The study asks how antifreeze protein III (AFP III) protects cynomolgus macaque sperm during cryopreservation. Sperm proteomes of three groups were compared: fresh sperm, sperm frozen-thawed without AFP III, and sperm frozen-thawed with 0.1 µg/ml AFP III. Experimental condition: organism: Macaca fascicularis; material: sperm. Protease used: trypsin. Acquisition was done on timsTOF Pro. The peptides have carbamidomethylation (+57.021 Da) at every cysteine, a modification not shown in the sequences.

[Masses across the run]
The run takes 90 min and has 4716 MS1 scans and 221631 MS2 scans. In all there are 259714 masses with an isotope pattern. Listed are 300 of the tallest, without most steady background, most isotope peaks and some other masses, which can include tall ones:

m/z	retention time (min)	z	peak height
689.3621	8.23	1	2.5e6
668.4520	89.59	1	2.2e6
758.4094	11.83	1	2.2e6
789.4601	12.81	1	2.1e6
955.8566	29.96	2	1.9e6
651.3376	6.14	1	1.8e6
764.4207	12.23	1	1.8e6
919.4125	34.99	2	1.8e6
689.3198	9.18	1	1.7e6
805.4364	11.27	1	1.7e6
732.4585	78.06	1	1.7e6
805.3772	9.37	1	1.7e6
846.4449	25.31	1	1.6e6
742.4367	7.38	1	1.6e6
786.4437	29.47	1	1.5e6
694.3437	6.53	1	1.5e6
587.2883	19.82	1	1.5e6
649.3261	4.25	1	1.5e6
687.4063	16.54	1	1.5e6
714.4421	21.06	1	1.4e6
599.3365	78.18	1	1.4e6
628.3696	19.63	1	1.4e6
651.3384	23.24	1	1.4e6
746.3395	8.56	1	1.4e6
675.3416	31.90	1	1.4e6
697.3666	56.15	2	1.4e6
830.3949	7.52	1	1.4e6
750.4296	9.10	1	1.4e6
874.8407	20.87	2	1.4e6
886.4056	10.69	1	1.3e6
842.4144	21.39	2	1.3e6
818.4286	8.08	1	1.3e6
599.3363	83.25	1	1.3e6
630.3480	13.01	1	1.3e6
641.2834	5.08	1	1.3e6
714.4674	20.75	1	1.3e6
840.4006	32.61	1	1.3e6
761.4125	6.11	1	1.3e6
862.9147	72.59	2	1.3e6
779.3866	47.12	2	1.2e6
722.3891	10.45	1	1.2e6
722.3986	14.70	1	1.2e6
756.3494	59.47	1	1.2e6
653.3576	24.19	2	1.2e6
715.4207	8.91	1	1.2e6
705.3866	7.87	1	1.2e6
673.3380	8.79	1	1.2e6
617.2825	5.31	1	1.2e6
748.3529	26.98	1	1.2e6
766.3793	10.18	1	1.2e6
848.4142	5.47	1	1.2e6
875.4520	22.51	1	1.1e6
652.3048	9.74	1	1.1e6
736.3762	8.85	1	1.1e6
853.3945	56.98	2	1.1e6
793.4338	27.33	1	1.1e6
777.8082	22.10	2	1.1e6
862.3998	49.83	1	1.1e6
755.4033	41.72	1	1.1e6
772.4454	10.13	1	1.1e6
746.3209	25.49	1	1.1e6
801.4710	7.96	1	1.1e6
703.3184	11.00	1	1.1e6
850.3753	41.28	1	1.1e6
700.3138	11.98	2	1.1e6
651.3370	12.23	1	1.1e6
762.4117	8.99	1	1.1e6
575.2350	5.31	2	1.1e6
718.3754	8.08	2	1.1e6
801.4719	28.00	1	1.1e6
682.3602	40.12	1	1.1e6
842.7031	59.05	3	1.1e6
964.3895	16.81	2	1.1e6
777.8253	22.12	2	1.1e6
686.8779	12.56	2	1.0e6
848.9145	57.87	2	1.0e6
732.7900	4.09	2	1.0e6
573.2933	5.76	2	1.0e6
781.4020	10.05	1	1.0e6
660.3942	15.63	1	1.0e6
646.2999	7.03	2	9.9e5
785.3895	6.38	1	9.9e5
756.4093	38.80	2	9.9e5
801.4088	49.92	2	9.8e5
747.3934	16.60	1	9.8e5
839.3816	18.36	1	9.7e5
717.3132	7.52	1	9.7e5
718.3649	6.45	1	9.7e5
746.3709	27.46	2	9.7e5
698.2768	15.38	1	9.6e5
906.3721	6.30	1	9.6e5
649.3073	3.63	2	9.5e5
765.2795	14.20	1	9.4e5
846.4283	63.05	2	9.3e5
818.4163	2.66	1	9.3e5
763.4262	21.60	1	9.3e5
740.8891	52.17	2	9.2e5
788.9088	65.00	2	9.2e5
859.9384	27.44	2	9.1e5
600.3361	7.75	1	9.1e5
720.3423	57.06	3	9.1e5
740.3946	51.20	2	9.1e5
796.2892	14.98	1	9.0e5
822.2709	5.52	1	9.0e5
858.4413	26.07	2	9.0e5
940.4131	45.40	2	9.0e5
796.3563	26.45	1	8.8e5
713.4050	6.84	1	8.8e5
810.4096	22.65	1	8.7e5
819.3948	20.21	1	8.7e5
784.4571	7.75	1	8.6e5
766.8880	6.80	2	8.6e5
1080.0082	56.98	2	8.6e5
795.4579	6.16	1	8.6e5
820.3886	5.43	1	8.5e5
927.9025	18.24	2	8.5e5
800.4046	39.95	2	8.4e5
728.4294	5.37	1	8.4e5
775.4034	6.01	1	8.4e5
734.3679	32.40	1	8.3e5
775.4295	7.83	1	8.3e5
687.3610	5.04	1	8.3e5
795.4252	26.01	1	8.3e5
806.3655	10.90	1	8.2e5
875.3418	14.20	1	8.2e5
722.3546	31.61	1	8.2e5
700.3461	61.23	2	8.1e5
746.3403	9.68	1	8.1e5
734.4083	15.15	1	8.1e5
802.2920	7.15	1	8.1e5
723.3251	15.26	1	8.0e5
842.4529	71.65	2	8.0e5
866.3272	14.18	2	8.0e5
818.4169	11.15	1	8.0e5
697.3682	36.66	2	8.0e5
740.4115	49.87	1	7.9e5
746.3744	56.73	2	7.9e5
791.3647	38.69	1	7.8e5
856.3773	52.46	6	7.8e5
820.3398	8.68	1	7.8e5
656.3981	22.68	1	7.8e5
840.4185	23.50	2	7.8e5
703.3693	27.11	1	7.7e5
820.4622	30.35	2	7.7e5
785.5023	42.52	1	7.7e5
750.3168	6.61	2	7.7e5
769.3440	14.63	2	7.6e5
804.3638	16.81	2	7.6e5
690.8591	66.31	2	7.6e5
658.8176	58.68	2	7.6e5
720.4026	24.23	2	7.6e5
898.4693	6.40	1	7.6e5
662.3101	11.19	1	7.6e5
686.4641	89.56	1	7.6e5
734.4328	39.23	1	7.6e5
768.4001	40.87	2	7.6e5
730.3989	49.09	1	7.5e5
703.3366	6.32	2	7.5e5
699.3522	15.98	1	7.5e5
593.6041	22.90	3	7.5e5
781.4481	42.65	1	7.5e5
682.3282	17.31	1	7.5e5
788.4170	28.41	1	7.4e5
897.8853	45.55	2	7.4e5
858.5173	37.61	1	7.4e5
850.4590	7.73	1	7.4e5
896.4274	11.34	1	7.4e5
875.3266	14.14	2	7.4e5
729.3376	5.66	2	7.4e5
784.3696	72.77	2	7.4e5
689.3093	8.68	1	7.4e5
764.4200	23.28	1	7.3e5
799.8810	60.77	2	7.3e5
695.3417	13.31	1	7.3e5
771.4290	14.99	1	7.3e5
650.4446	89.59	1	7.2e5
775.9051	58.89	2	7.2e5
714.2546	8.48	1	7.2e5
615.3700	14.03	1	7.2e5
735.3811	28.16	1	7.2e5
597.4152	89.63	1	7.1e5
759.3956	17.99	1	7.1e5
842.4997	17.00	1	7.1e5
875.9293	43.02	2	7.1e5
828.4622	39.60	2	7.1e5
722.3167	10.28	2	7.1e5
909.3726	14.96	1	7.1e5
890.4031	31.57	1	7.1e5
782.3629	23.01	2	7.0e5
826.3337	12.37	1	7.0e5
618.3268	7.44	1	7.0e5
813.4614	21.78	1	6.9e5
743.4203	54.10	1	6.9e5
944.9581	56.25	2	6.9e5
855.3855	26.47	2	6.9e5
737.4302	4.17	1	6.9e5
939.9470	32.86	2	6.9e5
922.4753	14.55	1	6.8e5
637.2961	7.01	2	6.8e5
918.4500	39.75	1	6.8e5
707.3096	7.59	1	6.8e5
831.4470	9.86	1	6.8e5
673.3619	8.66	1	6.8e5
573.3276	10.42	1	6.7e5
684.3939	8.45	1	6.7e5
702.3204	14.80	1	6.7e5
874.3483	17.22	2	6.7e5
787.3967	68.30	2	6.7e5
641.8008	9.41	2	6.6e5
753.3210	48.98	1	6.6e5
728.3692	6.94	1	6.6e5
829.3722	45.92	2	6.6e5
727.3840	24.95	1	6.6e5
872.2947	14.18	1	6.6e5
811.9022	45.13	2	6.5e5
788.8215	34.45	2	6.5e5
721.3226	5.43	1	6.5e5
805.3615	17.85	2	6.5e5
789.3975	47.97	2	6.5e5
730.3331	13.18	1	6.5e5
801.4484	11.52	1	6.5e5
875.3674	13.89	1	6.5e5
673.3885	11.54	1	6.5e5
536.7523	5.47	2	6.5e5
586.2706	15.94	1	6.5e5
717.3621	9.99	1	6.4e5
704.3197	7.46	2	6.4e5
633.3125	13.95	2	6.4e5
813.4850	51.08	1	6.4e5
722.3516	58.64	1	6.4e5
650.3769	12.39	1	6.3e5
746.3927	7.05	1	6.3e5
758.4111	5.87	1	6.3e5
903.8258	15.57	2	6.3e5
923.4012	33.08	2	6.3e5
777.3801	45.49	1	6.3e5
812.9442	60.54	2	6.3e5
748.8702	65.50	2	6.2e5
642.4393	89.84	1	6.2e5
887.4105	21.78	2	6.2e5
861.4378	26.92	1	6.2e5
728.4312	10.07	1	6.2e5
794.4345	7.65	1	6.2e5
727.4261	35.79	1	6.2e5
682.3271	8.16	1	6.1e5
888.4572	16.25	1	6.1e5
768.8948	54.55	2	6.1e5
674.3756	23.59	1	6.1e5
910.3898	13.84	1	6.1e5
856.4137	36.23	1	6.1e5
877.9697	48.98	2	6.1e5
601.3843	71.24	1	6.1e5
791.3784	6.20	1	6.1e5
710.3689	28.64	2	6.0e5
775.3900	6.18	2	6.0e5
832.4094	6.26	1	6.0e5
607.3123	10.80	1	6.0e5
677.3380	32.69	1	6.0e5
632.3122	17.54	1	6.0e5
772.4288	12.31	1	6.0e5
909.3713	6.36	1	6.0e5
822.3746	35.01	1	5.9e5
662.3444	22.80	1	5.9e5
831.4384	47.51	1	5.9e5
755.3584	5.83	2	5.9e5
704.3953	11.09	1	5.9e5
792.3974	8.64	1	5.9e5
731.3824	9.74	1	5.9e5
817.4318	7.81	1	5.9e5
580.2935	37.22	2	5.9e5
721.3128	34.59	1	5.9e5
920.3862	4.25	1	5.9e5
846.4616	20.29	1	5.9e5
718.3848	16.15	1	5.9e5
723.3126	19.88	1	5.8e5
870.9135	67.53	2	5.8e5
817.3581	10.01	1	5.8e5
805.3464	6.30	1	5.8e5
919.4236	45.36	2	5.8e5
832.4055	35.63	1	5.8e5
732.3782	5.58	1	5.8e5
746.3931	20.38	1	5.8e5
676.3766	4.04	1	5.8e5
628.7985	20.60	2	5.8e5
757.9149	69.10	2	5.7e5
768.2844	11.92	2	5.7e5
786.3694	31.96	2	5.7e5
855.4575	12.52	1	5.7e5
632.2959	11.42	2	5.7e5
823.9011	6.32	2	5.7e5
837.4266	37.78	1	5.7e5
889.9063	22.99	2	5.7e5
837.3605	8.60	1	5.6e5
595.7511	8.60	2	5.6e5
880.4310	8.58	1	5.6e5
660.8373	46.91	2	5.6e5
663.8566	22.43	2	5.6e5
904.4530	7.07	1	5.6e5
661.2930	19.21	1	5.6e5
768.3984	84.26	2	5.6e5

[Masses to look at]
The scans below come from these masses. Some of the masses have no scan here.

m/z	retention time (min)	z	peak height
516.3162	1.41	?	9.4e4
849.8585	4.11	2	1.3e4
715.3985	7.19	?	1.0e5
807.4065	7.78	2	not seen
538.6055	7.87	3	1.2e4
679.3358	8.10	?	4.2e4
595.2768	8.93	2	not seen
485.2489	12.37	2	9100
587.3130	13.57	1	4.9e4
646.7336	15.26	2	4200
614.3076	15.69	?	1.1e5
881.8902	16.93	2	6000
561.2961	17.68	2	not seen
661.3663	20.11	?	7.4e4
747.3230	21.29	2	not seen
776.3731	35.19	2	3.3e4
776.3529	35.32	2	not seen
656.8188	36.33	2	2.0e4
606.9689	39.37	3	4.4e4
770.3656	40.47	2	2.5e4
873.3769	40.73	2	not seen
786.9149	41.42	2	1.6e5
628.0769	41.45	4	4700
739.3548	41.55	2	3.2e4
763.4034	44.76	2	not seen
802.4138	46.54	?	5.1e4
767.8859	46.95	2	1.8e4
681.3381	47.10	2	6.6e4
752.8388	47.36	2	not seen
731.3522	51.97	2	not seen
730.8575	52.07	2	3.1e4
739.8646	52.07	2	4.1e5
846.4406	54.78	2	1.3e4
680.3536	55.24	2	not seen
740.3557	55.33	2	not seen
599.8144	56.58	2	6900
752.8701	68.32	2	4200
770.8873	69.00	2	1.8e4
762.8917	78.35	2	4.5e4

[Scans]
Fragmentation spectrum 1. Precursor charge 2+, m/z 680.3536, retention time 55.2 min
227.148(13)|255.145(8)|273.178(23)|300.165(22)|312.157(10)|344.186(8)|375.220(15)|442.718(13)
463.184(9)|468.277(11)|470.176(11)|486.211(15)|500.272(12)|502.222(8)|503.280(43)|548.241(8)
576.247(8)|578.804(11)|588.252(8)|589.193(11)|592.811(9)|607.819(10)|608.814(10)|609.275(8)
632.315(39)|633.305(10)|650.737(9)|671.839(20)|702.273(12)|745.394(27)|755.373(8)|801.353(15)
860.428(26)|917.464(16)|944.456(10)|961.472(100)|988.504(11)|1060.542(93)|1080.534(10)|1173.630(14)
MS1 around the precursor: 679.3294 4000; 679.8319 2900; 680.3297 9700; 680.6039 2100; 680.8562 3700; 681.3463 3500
Proposed sequence: WLVTDIEGADLK
How sure: very high
Peaks accounted for:
- 300.165: b2
- 375.220: y3
- 500.272: b4
- 503.280: y5
- 578.804: y11-NH3++
- 632.315: y6
- 671.839: p-NH3++
- 745.394: y7
- 860.428: y8
- 944.456: y9-NH3
- 961.472: y9
- 1060.542: y10
- 1173.630: y11

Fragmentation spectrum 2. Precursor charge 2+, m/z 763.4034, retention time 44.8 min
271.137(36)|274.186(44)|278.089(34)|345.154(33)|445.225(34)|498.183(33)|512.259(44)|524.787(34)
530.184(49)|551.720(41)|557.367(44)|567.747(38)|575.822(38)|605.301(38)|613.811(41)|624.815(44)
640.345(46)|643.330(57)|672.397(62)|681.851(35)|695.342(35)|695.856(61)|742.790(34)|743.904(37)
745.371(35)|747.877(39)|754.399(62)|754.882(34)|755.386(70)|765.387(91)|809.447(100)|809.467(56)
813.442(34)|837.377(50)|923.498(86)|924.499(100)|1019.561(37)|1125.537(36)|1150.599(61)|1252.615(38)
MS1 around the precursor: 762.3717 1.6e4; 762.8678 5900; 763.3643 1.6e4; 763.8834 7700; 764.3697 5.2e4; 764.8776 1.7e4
Proposed sequence: FVENLNHDAIVVR
How sure: very high
Peaks accounted for:
- 274.186: y2
- 557.367: y5
- 575.822: y10++
- 640.345: y11++
- 672.397: y6
- 754.399: p-H2O++
- 754.882: p-NH3++
- 809.467: y7
- 837.377: b7-NH3
- 923.498: y8
- 924.499: y8 iso1
- 1019.561: y9-NH3
- 1252.615: b11

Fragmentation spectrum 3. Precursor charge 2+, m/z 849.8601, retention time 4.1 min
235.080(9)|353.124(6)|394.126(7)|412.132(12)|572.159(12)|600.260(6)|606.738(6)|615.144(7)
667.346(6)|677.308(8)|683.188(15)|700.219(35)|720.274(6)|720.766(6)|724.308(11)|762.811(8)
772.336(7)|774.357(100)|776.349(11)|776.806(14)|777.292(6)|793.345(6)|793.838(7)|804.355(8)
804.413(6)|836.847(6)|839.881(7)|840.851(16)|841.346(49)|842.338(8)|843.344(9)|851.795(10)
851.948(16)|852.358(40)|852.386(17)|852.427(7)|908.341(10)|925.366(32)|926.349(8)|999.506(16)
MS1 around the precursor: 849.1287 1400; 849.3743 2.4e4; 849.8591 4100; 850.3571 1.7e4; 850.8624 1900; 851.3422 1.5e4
Proposed sequence: NHCCQPKPPCCIK
How sure: very high
Peaks accounted for:
- 235.080: b2-NH3
- 394.126: b3-H2O
- 412.132: b3
- 572.159: b4
- 677.308: y5
- 683.188: b5-NH3
- 700.219: b5
- 720.274: b11++
- 724.308: y11++
- 774.357: y6
- 776.806: b12++
- 840.851: p-H2O++
- 841.346: p-NH3++
- 908.341: b7-NH3
- 925.366: b7
- 999.506: y8

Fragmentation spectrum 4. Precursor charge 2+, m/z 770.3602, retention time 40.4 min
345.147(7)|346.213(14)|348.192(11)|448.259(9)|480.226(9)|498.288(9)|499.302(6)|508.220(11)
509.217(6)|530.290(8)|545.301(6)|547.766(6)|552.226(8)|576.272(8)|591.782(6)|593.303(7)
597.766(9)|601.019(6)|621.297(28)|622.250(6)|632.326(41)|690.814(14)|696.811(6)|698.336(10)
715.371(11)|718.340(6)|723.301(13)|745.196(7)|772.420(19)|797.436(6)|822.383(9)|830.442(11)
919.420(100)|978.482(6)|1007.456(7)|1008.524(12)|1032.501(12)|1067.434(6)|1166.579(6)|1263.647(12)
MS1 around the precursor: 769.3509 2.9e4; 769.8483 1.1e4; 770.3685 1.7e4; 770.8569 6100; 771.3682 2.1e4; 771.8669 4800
Proposed sequence: FLSCLPVTADTCR
How sure: very high
Peaks accounted for:
- 348.192: b3
- 480.226: a4
- 508.220: b4
- 593.303: a5
- 621.297: b5
- 622.250: y5
- 718.340: b6
- 723.301: y6
- 822.383: y7
- 919.420: y8
- 1032.501: y9

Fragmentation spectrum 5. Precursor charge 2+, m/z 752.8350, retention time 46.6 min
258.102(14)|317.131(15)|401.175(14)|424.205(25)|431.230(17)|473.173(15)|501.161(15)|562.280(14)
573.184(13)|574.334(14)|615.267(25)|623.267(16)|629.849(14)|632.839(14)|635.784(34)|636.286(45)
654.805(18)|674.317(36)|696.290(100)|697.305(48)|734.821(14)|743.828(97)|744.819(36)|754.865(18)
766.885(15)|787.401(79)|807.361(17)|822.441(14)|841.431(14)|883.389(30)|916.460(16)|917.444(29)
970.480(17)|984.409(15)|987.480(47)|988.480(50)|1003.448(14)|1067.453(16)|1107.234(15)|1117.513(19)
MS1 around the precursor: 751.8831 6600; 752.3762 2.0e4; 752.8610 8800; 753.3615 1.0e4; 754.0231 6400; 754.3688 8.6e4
Proposed sequence: QEMEAELENFHK
How sure: moderate
Peaks accounted for:
- 501.161: b4-NH3
- 674.317: y5
- 743.828: p-H2O++
- 787.401: y6
- 916.460: y7
- 970.480: y8-NH3
- 987.480: y8
- 988.480: y8 iso1

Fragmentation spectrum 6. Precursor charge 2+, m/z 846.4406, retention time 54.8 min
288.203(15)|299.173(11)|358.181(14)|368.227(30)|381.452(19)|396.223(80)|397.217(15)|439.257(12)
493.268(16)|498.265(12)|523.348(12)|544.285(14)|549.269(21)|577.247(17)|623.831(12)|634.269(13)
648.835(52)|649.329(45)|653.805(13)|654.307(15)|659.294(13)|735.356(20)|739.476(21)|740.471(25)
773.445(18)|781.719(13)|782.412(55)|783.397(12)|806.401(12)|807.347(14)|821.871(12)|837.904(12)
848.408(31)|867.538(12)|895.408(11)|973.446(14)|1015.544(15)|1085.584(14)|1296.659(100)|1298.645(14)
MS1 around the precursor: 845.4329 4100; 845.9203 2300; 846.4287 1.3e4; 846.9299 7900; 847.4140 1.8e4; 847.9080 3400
Proposed sequence: AGPGLPDGCQPLQLLR
How sure: high
Peaks accounted for:
- 288.203: y2
- 368.227: a5
- 396.223: b5
- 493.268: b6
- 648.835: y11++
- 739.476: y6
- 782.412: y14++
- 807.347: b9-H2O
- 867.538: y7
- 1296.659: y11

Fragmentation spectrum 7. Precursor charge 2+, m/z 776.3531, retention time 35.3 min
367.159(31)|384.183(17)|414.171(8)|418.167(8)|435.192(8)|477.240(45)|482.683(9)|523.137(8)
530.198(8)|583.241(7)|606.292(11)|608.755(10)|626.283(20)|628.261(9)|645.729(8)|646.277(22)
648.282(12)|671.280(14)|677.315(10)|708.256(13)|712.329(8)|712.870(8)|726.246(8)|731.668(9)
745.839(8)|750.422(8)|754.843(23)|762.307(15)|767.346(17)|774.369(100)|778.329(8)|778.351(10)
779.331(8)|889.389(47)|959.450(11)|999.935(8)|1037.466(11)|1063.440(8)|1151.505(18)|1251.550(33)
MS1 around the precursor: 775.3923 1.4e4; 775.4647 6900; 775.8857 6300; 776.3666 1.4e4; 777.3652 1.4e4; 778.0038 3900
Proposed sequence: EK[Carbamyl]TNFDPAEWGSK
How sure: high
Peaks accounted for:
- 384.183: b3-H2O
- 477.240: y4
- 606.292: y5
- 626.283: y11++
- 628.261: int. PAEWGS
- 646.277: b5-NH3
- 677.315: y6
- 767.346: p-H2O++
- 774.369: y7
- 778.329: b6
- 889.389: y8
- 1251.550: y11

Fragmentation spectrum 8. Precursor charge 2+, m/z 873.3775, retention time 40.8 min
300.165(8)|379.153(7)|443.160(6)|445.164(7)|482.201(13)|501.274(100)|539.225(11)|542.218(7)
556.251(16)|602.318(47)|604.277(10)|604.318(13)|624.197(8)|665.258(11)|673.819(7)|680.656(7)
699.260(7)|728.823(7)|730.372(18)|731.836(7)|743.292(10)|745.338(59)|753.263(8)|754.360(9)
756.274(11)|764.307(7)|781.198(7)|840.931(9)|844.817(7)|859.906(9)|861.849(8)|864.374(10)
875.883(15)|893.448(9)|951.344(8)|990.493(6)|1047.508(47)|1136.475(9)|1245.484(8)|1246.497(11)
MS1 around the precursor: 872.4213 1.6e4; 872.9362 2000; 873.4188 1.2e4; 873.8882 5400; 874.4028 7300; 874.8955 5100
Proposed sequence: CLPQ[Ammonia-loss]GCGPYQTPQTR
How sure: very low
Peaks accounted for:
- 482.201: b4
- 501.274: y4
- 539.225: b5
- 602.318: y5
- 604.277: y10++
- 699.260: b6
- 730.372: y6
- 756.274: b7
- 864.374: p-H2O++
- 893.448: y7
- 990.493: y8
- 1047.508: y9
- 1245.484: b11
- 1246.497: b11 iso1

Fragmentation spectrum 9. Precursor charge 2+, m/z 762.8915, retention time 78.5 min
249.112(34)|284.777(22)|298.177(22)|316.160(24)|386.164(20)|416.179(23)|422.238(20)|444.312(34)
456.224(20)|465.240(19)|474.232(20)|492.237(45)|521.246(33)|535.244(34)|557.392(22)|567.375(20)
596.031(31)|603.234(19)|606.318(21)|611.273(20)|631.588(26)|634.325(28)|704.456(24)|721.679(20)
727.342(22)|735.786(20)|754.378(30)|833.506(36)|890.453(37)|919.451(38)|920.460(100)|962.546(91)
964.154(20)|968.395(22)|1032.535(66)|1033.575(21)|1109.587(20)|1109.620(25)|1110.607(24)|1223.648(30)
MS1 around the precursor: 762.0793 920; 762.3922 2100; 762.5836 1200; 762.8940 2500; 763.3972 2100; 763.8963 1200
Proposed sequence: ATENFEEFLAILK
How sure: very high
Peaks accounted for:
- 416.179: b4
- 444.312: y4
- 557.392: y5
- 704.456: y6
- 754.378: p-NH3++
- 833.506: y7
- 962.546: y8
- 968.395: b8
- 1109.620: y9
- 1223.648: y10
Likely co-fragmented peptide: ASFSVLGDILGSAMR [z=2] - b5 492.237, y5 521.246, y6 634.325, b9 890.453, y10 1032.535

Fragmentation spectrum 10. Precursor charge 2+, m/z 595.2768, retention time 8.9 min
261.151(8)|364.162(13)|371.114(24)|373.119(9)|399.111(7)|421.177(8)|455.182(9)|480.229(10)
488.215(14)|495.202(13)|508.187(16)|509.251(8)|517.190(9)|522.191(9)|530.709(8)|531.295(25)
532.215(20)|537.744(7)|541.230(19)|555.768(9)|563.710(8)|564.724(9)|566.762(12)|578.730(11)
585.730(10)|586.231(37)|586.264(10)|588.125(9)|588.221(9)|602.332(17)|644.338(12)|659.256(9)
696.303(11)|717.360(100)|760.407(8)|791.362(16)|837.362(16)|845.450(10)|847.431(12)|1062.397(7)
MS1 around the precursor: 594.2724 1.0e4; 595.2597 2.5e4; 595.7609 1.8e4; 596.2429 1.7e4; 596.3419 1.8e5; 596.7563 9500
Proposed sequence: GDGDKDAWAVR
How sure: very high
Peaks accounted for:
- 455.182: b5-H2O
- 509.251: y9++
- 531.295: y4
- 566.762: y10++
- 586.264: p-H2O++
- 588.221: b6
- 602.332: y5
- 659.256: b7
- 717.360: y6
- 845.450: y7

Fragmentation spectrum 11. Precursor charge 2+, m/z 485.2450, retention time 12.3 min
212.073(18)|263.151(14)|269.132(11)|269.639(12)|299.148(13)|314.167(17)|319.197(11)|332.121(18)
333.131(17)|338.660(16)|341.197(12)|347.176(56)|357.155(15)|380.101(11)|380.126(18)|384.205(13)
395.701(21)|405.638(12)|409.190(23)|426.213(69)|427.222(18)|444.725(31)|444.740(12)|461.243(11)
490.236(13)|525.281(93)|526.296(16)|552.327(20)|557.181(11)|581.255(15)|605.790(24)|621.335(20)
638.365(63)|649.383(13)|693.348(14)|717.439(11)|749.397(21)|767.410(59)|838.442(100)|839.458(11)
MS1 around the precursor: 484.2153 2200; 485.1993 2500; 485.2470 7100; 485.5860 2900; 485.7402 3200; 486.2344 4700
Proposed sequence: MAELVHNR
How sure: very high
Peaks accounted for:
- 263.151: y4++
- 314.167: int. AEL
- 332.121: b3
- 384.205: y6++
- 409.190: y3-NH3
- 426.213: y3
- 525.281: y4
- 621.335: y5-NH3
- 638.365: y5
- 749.397: y6-H2O
- 767.410: y6
- 838.442: y7

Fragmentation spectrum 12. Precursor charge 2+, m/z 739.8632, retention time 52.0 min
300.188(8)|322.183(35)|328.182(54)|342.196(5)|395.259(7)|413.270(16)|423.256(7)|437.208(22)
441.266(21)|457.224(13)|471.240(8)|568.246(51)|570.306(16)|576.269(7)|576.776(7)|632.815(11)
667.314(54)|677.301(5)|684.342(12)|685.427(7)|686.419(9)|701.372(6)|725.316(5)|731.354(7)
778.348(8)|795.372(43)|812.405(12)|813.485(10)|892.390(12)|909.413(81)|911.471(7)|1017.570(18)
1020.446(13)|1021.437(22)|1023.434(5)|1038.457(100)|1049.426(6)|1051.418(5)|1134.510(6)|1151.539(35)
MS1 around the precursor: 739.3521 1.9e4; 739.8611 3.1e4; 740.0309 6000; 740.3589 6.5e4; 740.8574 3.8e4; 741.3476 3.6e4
Proposed sequence: VDIIENQVMDFR
How sure: very high
Peaks accounted for:
- 300.188: a3
- 322.183: y2
- 328.182: b3
- 342.196: int. DII
- 413.270: a4
- 423.256: b4-H2O
- 437.208: y3
- 441.266: b4
- 471.240: int. DIIE
- 568.246: y4
- 570.306: b5
- 576.269: y9++
- 576.776: y9++ iso1
- 632.815: y10++
- 667.314: y5
- 684.342: b6
- 778.348: y6-NH3
- 795.372: y6
- 812.405: b7
- 892.390: y7-NH3
- 909.413: y7
- 911.471: b8
- 1020.446: y8-H2O
- 1021.437: y8-NH3
- 1038.457: y8
- 1134.510: y9-NH3
- 1151.539: y9

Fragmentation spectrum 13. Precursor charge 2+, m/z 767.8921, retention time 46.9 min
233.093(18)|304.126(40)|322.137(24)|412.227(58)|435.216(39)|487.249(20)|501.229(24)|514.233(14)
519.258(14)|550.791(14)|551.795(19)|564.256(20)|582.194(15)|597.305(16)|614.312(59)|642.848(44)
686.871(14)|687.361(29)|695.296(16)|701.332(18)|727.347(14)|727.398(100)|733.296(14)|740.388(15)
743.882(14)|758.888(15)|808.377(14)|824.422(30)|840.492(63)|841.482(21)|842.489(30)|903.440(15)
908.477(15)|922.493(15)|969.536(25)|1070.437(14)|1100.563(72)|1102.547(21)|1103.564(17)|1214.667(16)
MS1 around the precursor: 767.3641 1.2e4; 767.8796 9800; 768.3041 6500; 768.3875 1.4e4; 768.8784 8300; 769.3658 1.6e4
Proposed sequence: YSALMELLTTHQK
How sure: very high
Peaks accounted for:
- 233.093: b2-H2O
- 304.126: b3-H2O
- 322.137: b3
- 412.227: y3
- 435.216: b4
- 550.791: y9++
- 597.305: y5-NH3
- 614.312: y5
- 642.848: y11++
- 695.296: b6
- 727.398: y6
- 758.888: p-H2O++
- 808.377: b7
- 840.492: y7
- 903.440: b8-H2O
- 969.536: y8
- 1100.563: y9

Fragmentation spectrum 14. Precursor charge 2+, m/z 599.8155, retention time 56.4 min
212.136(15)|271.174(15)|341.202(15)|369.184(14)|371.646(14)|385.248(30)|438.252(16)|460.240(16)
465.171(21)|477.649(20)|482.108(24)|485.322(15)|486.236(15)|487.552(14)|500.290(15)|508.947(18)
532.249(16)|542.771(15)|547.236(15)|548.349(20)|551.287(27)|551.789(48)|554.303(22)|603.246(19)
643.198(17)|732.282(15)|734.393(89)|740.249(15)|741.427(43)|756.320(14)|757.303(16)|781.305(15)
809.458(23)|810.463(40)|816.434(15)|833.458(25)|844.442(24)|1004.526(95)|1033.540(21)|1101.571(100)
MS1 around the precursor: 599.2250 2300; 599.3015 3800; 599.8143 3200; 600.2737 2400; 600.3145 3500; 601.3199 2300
Proposed sequence: PPGNVYWPLR
How sure: very high
Peaks accounted for:
- 271.174: y2-NH3
- 385.248: y3
- 542.771: y9-NH3++
- 551.287: y9++
- 554.303: y4-NH3
- 734.393: y5
- 816.434: y6-NH3
- 833.458: y6
- 1004.526: y8
- 1101.571: y9

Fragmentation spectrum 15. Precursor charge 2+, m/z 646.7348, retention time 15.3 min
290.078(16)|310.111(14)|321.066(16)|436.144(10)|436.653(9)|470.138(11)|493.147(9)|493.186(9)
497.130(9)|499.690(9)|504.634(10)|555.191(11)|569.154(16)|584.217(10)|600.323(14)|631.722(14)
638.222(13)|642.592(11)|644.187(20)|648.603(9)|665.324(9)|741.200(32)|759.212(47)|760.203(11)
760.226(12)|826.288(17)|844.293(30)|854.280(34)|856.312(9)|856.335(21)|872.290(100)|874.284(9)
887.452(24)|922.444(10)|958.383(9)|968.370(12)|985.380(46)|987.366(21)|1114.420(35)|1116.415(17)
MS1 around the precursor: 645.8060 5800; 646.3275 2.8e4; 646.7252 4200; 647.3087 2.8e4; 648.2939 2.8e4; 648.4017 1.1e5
Proposed sequence: ECCHGDLLEC
How sure: very high
Peaks accounted for:
- 290.078: b2
- 310.111: int. HGD
- 321.066: int. CC
- 436.653: b7++
- 470.138: int. CHGD
- 569.154: b4-H2O
- 638.222: p-NH3++
- 644.187: b5
- 741.200: b6-H2O
- 759.212: b6
- 854.280: b7-H2O
- 872.290: b7
- 985.380: b8
- 1114.420: b9

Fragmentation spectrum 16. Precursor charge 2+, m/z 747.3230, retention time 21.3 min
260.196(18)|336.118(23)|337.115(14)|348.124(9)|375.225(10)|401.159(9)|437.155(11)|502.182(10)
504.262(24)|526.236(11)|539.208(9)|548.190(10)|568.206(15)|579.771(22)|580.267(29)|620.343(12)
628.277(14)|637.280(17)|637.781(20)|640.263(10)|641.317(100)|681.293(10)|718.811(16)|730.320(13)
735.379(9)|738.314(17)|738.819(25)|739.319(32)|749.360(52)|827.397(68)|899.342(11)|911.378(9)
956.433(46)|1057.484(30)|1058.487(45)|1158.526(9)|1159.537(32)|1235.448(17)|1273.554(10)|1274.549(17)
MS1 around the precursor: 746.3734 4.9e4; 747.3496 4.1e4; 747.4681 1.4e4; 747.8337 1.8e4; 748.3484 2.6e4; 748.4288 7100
Proposed sequence: GYDTTEWHEDLK
How sure: very high
Peaks accounted for:
- 260.196: y2
- 336.118: b3
- 375.225: y3
- 437.155: b4
- 504.262: y4
- 568.206: int. WHED
- 579.771: y9++
- 580.267: y9++ iso1
- 628.277: y10-H2O++
- 637.280: y10++
- 637.781: y10++ iso1
- 641.317: y5
- 718.811: y11++
- 738.314: p-H2O++
- 738.819: p-NH3++
- 739.319: p-NH3++ iso1
- 827.397: y6
- 956.433: y7
- 1057.484: y8
- 1158.526: y9
- 1273.554: y10

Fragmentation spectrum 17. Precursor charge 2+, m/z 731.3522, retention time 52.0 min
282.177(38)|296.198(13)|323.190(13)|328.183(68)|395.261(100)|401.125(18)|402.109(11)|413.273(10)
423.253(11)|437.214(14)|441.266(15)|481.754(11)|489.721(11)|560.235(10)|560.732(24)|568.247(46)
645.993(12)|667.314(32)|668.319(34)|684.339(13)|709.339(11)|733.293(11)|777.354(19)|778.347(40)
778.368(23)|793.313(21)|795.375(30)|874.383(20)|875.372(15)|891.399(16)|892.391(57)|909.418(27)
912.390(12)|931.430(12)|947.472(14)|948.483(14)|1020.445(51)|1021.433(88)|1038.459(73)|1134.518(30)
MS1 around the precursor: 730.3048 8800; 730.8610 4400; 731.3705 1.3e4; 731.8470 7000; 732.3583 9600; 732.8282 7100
Proposed sequence: VDIIENQ[Ammonia-loss]VMDFR
How sure: low
Other possibilities: VDIIEN[Ammonia-loss]QVMDFR - very low
Peaks accounted for (first sequence):
- 328.183: b3
- 413.273: a4
- 423.253: b4-H2O
- 437.214: y3
- 441.266: b4
- 568.247: y4
- 667.314: y5
- 684.339: b6
- 777.354: b7-H2O
- 778.347: y6
- 778.368: b7-NH3
- 795.375: b7
- 874.383: y7-H2O
- 875.372: y7-NH3
- 892.391: y7
- 1021.433: y8
- 1134.518: y9

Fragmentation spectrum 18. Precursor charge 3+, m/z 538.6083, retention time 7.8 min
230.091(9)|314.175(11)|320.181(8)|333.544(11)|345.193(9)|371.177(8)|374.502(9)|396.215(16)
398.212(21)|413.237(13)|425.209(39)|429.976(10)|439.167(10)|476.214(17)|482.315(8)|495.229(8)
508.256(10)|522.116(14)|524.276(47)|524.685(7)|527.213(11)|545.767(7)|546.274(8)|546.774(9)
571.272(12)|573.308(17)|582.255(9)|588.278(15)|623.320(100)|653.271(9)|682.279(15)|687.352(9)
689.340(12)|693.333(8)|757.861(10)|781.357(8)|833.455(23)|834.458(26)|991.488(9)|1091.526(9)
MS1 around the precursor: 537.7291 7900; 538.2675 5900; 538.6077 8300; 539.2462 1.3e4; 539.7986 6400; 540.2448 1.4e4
Proposed sequence: VPAGAQPCPLPQHNK
How sure: high
Peaks accounted for:
- 396.215: b5
- 398.212: y3
- 425.209: int. PAGAQ
- 508.256: y4-H2O
- 524.276: b6
- 545.767: y9++
- 546.274: y9++ iso1
- 546.774: y9++ iso2
- 573.308: int. PLPQH
- 623.320: y5
- 687.352: int. PLPQHN
- 693.333: int. PCPLPQ
- 757.861: y14++
- 781.357: b8
- 833.455: y7
- 991.488: b10

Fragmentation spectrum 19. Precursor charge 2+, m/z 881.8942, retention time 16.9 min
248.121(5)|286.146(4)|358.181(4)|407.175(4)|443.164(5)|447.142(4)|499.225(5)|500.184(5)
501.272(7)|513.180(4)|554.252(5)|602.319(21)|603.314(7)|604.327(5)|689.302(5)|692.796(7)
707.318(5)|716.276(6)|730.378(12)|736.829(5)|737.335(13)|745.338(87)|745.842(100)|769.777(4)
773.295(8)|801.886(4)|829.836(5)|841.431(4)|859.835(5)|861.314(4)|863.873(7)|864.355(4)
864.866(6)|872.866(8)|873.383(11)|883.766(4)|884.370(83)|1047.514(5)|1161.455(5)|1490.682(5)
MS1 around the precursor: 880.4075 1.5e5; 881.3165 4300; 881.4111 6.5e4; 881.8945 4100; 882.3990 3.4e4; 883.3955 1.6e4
Proposed sequence: CLPQGCGPYQTPQTR
How sure: very high
Peaks accounted for:
- 443.164: int. PQGC
- 499.225: b4
- 500.184: int. PQGCG
- 501.272: y4
- 602.319: y5
- 716.276: b6
- 730.378: y6
- 736.829: y13-NH3++
- 745.338: y13++
- 745.842: y13++ iso1
- 773.295: b7
- 801.886: y14++
- 873.383: p-NH3++
- 1047.514: y9
- 1161.455: b10

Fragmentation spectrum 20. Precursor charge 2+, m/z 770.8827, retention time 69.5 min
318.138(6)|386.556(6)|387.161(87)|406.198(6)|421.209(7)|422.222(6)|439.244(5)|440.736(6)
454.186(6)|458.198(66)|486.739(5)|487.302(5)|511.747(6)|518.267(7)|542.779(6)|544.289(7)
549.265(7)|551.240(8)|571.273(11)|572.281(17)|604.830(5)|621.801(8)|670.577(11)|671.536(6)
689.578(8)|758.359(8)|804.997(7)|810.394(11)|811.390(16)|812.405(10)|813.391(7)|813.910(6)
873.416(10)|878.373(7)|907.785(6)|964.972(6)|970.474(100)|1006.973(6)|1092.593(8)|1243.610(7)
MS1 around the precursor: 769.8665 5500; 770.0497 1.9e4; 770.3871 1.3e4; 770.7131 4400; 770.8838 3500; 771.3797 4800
Proposed sequence: not identified

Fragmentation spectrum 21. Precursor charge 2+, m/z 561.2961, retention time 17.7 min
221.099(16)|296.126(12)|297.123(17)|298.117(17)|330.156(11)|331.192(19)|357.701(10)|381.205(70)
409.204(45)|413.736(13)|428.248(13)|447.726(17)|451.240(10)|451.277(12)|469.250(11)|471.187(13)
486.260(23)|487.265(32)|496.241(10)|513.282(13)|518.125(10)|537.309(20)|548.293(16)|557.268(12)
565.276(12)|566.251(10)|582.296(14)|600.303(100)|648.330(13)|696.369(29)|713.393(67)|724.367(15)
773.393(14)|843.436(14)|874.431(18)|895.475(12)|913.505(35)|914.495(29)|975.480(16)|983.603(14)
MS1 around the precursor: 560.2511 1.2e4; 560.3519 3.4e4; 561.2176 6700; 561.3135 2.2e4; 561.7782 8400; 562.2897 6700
Proposed sequence: [Gln->pyro-Glu]-QPSLLNHTTK
How sure: very high
Peaks accounted for:
- 296.126: b3
- 331.192: y3-H2O
- 409.204: b4
- 413.736: y7++
- 428.248: int. SLLN
- 469.250: y4-NH3
- 486.260: y4
- 582.296: y5-H2O
- 600.303: y5
- 696.369: y6-NH3
- 713.393: y6
- 773.393: b7
- 874.431: b8
- 895.475: y8-H2O
- 913.505: y8
- 975.480: b9

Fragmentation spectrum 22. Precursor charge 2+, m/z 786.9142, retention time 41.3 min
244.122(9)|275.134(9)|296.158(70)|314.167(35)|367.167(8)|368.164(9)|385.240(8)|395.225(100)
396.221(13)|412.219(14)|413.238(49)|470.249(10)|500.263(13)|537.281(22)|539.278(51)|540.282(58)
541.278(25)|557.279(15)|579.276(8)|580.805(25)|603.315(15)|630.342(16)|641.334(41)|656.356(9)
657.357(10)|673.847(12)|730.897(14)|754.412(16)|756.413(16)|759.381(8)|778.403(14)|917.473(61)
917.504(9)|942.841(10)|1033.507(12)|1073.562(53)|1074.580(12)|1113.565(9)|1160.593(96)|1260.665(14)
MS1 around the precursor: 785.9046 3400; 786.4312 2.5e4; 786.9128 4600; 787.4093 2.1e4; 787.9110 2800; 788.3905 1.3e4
Proposed sequence: [Acetyl]-ALSVSGVYLTHQQK
How sure: very high
Peaks accounted for:
- 296.158: b3-H2O
- 314.167: b3
- 367.167: int. THQ
- 385.240: a4
- 395.225: b4-H2O
- 413.238: b4
- 500.263: b5
- 537.281: y9++
- 539.278: b6-H2O
- 540.282: y4
- 557.279: b6
- 580.805: y10++
- 630.342: y11++
- 641.334: y5
- 656.356: b7
- 673.847: y12++
- 754.412: y6
- 778.403: p-NH3++
- 917.473: y7
- 1073.562: y9
- 1160.593: y10

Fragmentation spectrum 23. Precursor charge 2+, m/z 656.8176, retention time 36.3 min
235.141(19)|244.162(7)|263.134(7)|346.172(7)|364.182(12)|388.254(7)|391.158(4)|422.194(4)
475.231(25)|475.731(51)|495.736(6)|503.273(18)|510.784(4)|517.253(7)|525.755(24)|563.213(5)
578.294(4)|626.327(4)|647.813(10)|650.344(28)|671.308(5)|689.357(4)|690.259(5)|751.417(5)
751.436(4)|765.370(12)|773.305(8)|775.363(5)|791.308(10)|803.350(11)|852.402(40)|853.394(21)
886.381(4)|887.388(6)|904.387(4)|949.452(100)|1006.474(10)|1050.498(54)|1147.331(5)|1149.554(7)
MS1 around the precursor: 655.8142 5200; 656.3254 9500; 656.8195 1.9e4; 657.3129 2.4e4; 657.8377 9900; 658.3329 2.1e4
Proposed sequence: YVTPSDFDQLK
How sure: very high
Peaks accounted for:
- 235.141: a2
- 263.134: b2
- 346.172: b3-H2O
- 364.182: b3
- 388.254: y3
- 391.158: int. FDQ
- 475.231: y8++
- 503.273: y4
- 525.755: y9++
- 647.813: p-H2O++
- 650.344: y5
- 765.370: y6
- 852.402: y7
- 949.452: y8
- 1050.498: y9
- 1149.554: y10

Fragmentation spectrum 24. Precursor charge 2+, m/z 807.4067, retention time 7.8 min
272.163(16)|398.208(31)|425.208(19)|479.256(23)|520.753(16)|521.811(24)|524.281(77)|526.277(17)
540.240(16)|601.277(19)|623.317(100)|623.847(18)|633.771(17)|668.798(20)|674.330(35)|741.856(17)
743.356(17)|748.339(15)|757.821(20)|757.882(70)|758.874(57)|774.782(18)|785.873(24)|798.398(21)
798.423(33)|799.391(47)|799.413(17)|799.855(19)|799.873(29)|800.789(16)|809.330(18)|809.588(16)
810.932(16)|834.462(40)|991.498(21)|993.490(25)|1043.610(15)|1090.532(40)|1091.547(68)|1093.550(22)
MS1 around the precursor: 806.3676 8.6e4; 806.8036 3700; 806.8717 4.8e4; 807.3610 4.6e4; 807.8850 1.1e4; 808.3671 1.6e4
The same neutral mass as scan 18, at another charge and at about the same time. The peaks in common include scan 18's b6, b10, y3 and y5.
Proposed sequence: VPAGAQPCPLPQHNK
How sure: high
Peaks accounted for:
- 398.208: y3
- 524.281: b6
- 526.277: y4
- 623.317: y5
- 757.882: y14++
- 798.398: p-H2O++
- 991.498: b10
- 993.490: y8
- 1090.532: y9

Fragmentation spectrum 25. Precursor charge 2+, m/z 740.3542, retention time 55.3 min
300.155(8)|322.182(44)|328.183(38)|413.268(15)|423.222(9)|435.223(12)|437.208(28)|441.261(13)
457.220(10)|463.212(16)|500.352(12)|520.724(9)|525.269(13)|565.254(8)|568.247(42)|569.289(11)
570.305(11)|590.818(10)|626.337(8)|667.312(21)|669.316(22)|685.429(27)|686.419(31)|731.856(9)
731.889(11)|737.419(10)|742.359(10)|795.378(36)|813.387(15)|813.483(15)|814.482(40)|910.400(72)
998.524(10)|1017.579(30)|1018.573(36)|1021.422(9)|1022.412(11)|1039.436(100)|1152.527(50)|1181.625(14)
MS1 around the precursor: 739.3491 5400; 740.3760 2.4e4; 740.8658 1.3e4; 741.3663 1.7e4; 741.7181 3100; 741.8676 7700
Against scan 12, the neutral mass is about 0.98 Da heavier. Recurring here: that scan's b3, b4, b5, y2, y3, y4, y5 and y6. Shifted by that mass: scan 12's b7 to 813.387, y7 to 910.400, y8 to 1039.436, y9 to 1152.527.
Proposed sequence: VDIIEN[Deamidated]QVMDFR
How sure: high
Other possibilities: VDIIENQ[Deamidated]VMDFR - very low
Peaks accounted for (first sequence):
- 322.182: y2
- 328.183: b3
- 413.268: a4
- 437.208: y3
- 441.261: b4
- 568.247: y4
- 570.305: b5
- 667.312: y5
- 795.378: y6
- 813.387: b7
- 910.400: y7
- 1021.422: y8-H2O
- 1022.412: y8-NH3
- 1039.436: y8
- 1152.527: y9

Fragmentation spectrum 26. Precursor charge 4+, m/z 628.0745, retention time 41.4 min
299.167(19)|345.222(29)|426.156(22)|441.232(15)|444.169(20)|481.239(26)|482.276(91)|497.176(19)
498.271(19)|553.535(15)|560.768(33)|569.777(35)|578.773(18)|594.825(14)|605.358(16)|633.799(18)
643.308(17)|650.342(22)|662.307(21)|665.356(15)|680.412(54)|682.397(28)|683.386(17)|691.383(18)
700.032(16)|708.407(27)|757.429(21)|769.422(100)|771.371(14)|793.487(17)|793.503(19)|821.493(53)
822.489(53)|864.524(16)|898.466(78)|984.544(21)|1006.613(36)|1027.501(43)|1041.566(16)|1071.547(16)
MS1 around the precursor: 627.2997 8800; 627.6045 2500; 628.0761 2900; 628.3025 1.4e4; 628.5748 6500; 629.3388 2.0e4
Proposed sequence: AINLNRPILYGEQEESTVHIGR
How sure: high
Peaks accounted for:
- 299.167: b3
- 345.222: y3
- 441.232: y8-NH3++
- 444.169: int. GEQE
- 482.276: y4
- 498.271: int. NLNR
- 553.535: y19++++
- 569.777: y10-NH3++
- 633.799: y11-H2O++
- 662.307: y12-H2O++
- 665.356: b6-NH3
- 682.397: b6
- 700.032: y18+++
- 769.422: y7
- 898.466: y8
- 1027.501: y9

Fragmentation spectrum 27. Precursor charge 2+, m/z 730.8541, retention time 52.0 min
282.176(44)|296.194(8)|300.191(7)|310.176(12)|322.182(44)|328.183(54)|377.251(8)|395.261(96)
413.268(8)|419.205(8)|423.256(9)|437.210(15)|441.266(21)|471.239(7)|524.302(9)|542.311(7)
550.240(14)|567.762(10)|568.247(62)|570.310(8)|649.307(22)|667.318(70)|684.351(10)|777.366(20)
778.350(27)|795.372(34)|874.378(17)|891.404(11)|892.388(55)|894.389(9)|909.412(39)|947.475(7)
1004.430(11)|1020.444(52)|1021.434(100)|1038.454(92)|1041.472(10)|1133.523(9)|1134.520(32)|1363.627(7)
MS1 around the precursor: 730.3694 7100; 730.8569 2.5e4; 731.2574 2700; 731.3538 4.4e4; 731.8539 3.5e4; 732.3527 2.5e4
Proposed sequence: none found

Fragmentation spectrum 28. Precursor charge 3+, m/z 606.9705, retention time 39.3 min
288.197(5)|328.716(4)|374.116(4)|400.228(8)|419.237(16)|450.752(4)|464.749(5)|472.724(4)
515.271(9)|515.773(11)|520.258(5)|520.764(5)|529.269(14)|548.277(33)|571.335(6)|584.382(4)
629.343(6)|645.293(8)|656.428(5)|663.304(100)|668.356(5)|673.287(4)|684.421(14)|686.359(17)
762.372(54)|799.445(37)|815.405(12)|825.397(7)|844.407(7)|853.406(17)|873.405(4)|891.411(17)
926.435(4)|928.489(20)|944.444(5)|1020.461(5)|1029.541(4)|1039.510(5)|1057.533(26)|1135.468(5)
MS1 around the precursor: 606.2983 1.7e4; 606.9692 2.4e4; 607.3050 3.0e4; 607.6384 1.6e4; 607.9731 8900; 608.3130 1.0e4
Proposed sequence: not identified

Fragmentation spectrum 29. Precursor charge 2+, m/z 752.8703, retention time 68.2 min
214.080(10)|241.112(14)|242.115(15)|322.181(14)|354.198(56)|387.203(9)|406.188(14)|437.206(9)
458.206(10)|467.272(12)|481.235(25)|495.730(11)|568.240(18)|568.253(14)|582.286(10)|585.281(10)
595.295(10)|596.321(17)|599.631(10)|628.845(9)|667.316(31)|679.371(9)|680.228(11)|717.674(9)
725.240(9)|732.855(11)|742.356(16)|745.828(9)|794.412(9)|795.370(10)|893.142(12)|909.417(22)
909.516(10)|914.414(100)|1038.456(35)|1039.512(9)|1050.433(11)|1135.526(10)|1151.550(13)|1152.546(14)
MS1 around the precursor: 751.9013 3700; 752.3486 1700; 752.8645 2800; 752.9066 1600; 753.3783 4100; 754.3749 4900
Against scan 12, the neutral mass is about 26.01 Da heavier. The peaks in common include that scan's y2, y3, y4, y5, y6, y7, y8 and y9. Moved by the same mass: scan 12's b3 to 354.198, b5 to 596.321.
Proposed sequence: [Delta:H(2)C(2)]-VDIIENQVMDFR
How sure: high
Peaks accounted for:
- 241.112: b2
- 322.181: y2
- 354.198: b3
- 437.206: y3
- 568.253: y4
- 596.321: b5
- 667.316: y5
- 795.370: y6
- 909.417: y7
- 1038.456: y8
- 1151.550: y9
- 1152.546: y9 iso1

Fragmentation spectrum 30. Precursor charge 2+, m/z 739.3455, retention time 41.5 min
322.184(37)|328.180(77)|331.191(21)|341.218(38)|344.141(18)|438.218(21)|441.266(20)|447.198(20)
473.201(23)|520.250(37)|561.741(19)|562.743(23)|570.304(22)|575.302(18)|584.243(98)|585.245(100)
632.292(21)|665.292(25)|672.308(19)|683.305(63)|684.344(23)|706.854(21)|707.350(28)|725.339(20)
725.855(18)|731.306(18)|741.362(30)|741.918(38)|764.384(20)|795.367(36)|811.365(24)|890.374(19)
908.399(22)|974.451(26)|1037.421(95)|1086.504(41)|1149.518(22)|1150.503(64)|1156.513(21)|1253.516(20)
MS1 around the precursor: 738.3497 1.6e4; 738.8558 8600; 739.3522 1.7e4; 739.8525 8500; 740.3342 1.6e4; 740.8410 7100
Compared with scan 12, this peptide measures about 1.04 Da lighter. The peaks in common include that scan's b3, b4, b5 and y2. Shifted by that mass, divided by the ion's charge: that scan's y8 to 1037.421, y9 to 1150.503, y10++ to 632.292.
Proposed sequence: VDIIEN[Ammonia-loss]QVM[Oxidation]DFR
How sure: moderate
Other possibilities: VDIIENQ[Ammonia-loss]VM[Oxidation]DFR - very low
Peaks accounted for (first sequence):
- 322.184: y2
- 328.180: b3
- 441.266: b4
- 570.304: b5
- 584.243: y4
- 632.292: y10++
- 665.292: y5-H2O
- 683.305: y5
- 707.350: p-CH4SO++
- 795.367: b7
- 811.365: y6
- 890.374: y7-H2O
- 1037.421: y8
- 1086.504: y9-CH4SO
- 1150.503: y9
- 1156.513: b10

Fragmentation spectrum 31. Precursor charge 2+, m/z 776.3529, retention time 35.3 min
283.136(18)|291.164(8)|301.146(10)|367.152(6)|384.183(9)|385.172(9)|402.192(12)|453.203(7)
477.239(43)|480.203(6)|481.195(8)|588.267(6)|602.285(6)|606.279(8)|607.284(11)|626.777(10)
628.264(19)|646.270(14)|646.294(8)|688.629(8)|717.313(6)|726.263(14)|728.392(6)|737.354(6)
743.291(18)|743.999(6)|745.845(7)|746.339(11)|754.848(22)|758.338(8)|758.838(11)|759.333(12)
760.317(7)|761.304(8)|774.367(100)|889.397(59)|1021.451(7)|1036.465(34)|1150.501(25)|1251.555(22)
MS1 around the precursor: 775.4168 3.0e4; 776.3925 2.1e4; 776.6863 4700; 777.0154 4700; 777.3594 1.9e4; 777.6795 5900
The same precursor as scan 7 and at about the same time. Recurring here: scan 7's y4, y5, y7, y8 and y11.
Proposed sequence: EK[Carbamyl]TNFDPAEWGSK
How sure: high
Peaks accounted for:
- 283.136: b2-H2O
- 291.164: y3
- 301.146: b2
- 384.183: b3-H2O
- 385.172: b3-NH3
- 402.192: b3
- 477.239: y4
- 588.267: y5-H2O
- 606.279: y5
- 628.264: int. PAEWGS
- 646.270: b5-NH3
- 760.317: b6-H2O
- 761.304: b6-NH3
- 774.367: y7
- 889.397: y8
- 1036.465: y9
- 1150.501: y10
- 1251.555: y11

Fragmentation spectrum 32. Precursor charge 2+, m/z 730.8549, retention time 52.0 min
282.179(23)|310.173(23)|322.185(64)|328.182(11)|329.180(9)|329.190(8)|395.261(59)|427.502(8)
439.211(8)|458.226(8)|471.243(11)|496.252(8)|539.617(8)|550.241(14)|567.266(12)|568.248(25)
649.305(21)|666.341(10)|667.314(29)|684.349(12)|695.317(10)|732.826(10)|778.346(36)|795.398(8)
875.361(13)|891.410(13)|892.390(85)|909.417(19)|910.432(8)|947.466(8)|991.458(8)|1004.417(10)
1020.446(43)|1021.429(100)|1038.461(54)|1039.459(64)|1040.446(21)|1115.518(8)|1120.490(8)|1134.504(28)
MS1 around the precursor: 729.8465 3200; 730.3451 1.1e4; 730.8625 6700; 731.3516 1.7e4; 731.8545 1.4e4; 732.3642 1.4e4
Proposed sequence: not identified

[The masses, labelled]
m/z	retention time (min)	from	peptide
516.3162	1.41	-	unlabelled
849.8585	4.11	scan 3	NHCCQPKPPCCIK
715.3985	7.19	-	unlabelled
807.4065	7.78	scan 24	VPAGAQPCPLPQHNK
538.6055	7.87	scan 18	VPAGAQPCPLPQHNK
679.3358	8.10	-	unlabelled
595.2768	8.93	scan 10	GDGDKDAWAVR
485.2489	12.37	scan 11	MAELVHNR
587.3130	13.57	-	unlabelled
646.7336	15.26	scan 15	ECCHGDLLEC
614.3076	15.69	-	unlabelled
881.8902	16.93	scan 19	CLPQGCGPYQTPQTR
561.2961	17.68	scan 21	[Gln->pyro-Glu]-QPSLLNHTTK
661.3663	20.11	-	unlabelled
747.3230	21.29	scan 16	GYDTTEWHEDLK
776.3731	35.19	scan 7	EK[Carbamyl]TNFDPAEWGSK
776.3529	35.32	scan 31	EK[Carbamyl]TNFDPAEWGSK
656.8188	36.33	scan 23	YVTPSDFDQLK
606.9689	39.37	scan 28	unlabelled
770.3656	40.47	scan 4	FLSCLPVTADTCR
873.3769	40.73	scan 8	CLPQ[Ammonia-loss]GCGPYQTPQTR (only a guess)
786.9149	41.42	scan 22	[Acetyl]-ALSVSGVYLTHQQK
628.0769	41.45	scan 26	AINLNRPILYGEQEESTVHIGR
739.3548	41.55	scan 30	VDIIEN[Ammonia-loss]QVM[Oxidation]DFR (uncertain)
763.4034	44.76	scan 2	FVENLNHDAIVVR
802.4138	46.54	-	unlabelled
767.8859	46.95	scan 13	YSALMELLTTHQK
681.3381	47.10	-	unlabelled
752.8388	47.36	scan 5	QEMEAELENFHK (uncertain)
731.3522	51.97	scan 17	VDIIENQ[Ammonia-loss]VMDFR (only a guess)
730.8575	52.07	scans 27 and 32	unlabelled
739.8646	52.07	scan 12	VDIIENQVMDFR
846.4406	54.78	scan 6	AGPGLPDGCQPLQLLR
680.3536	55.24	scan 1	WLVTDIEGADLK
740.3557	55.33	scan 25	VDIIEN[Deamidated]QVMDFR (site uncertain)
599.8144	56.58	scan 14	PPGNVYWPLR
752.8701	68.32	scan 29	[Delta:H(2)C(2)]-VDIIENQVMDFR
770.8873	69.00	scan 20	unlabelled
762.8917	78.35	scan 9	ATENFEEFLAILK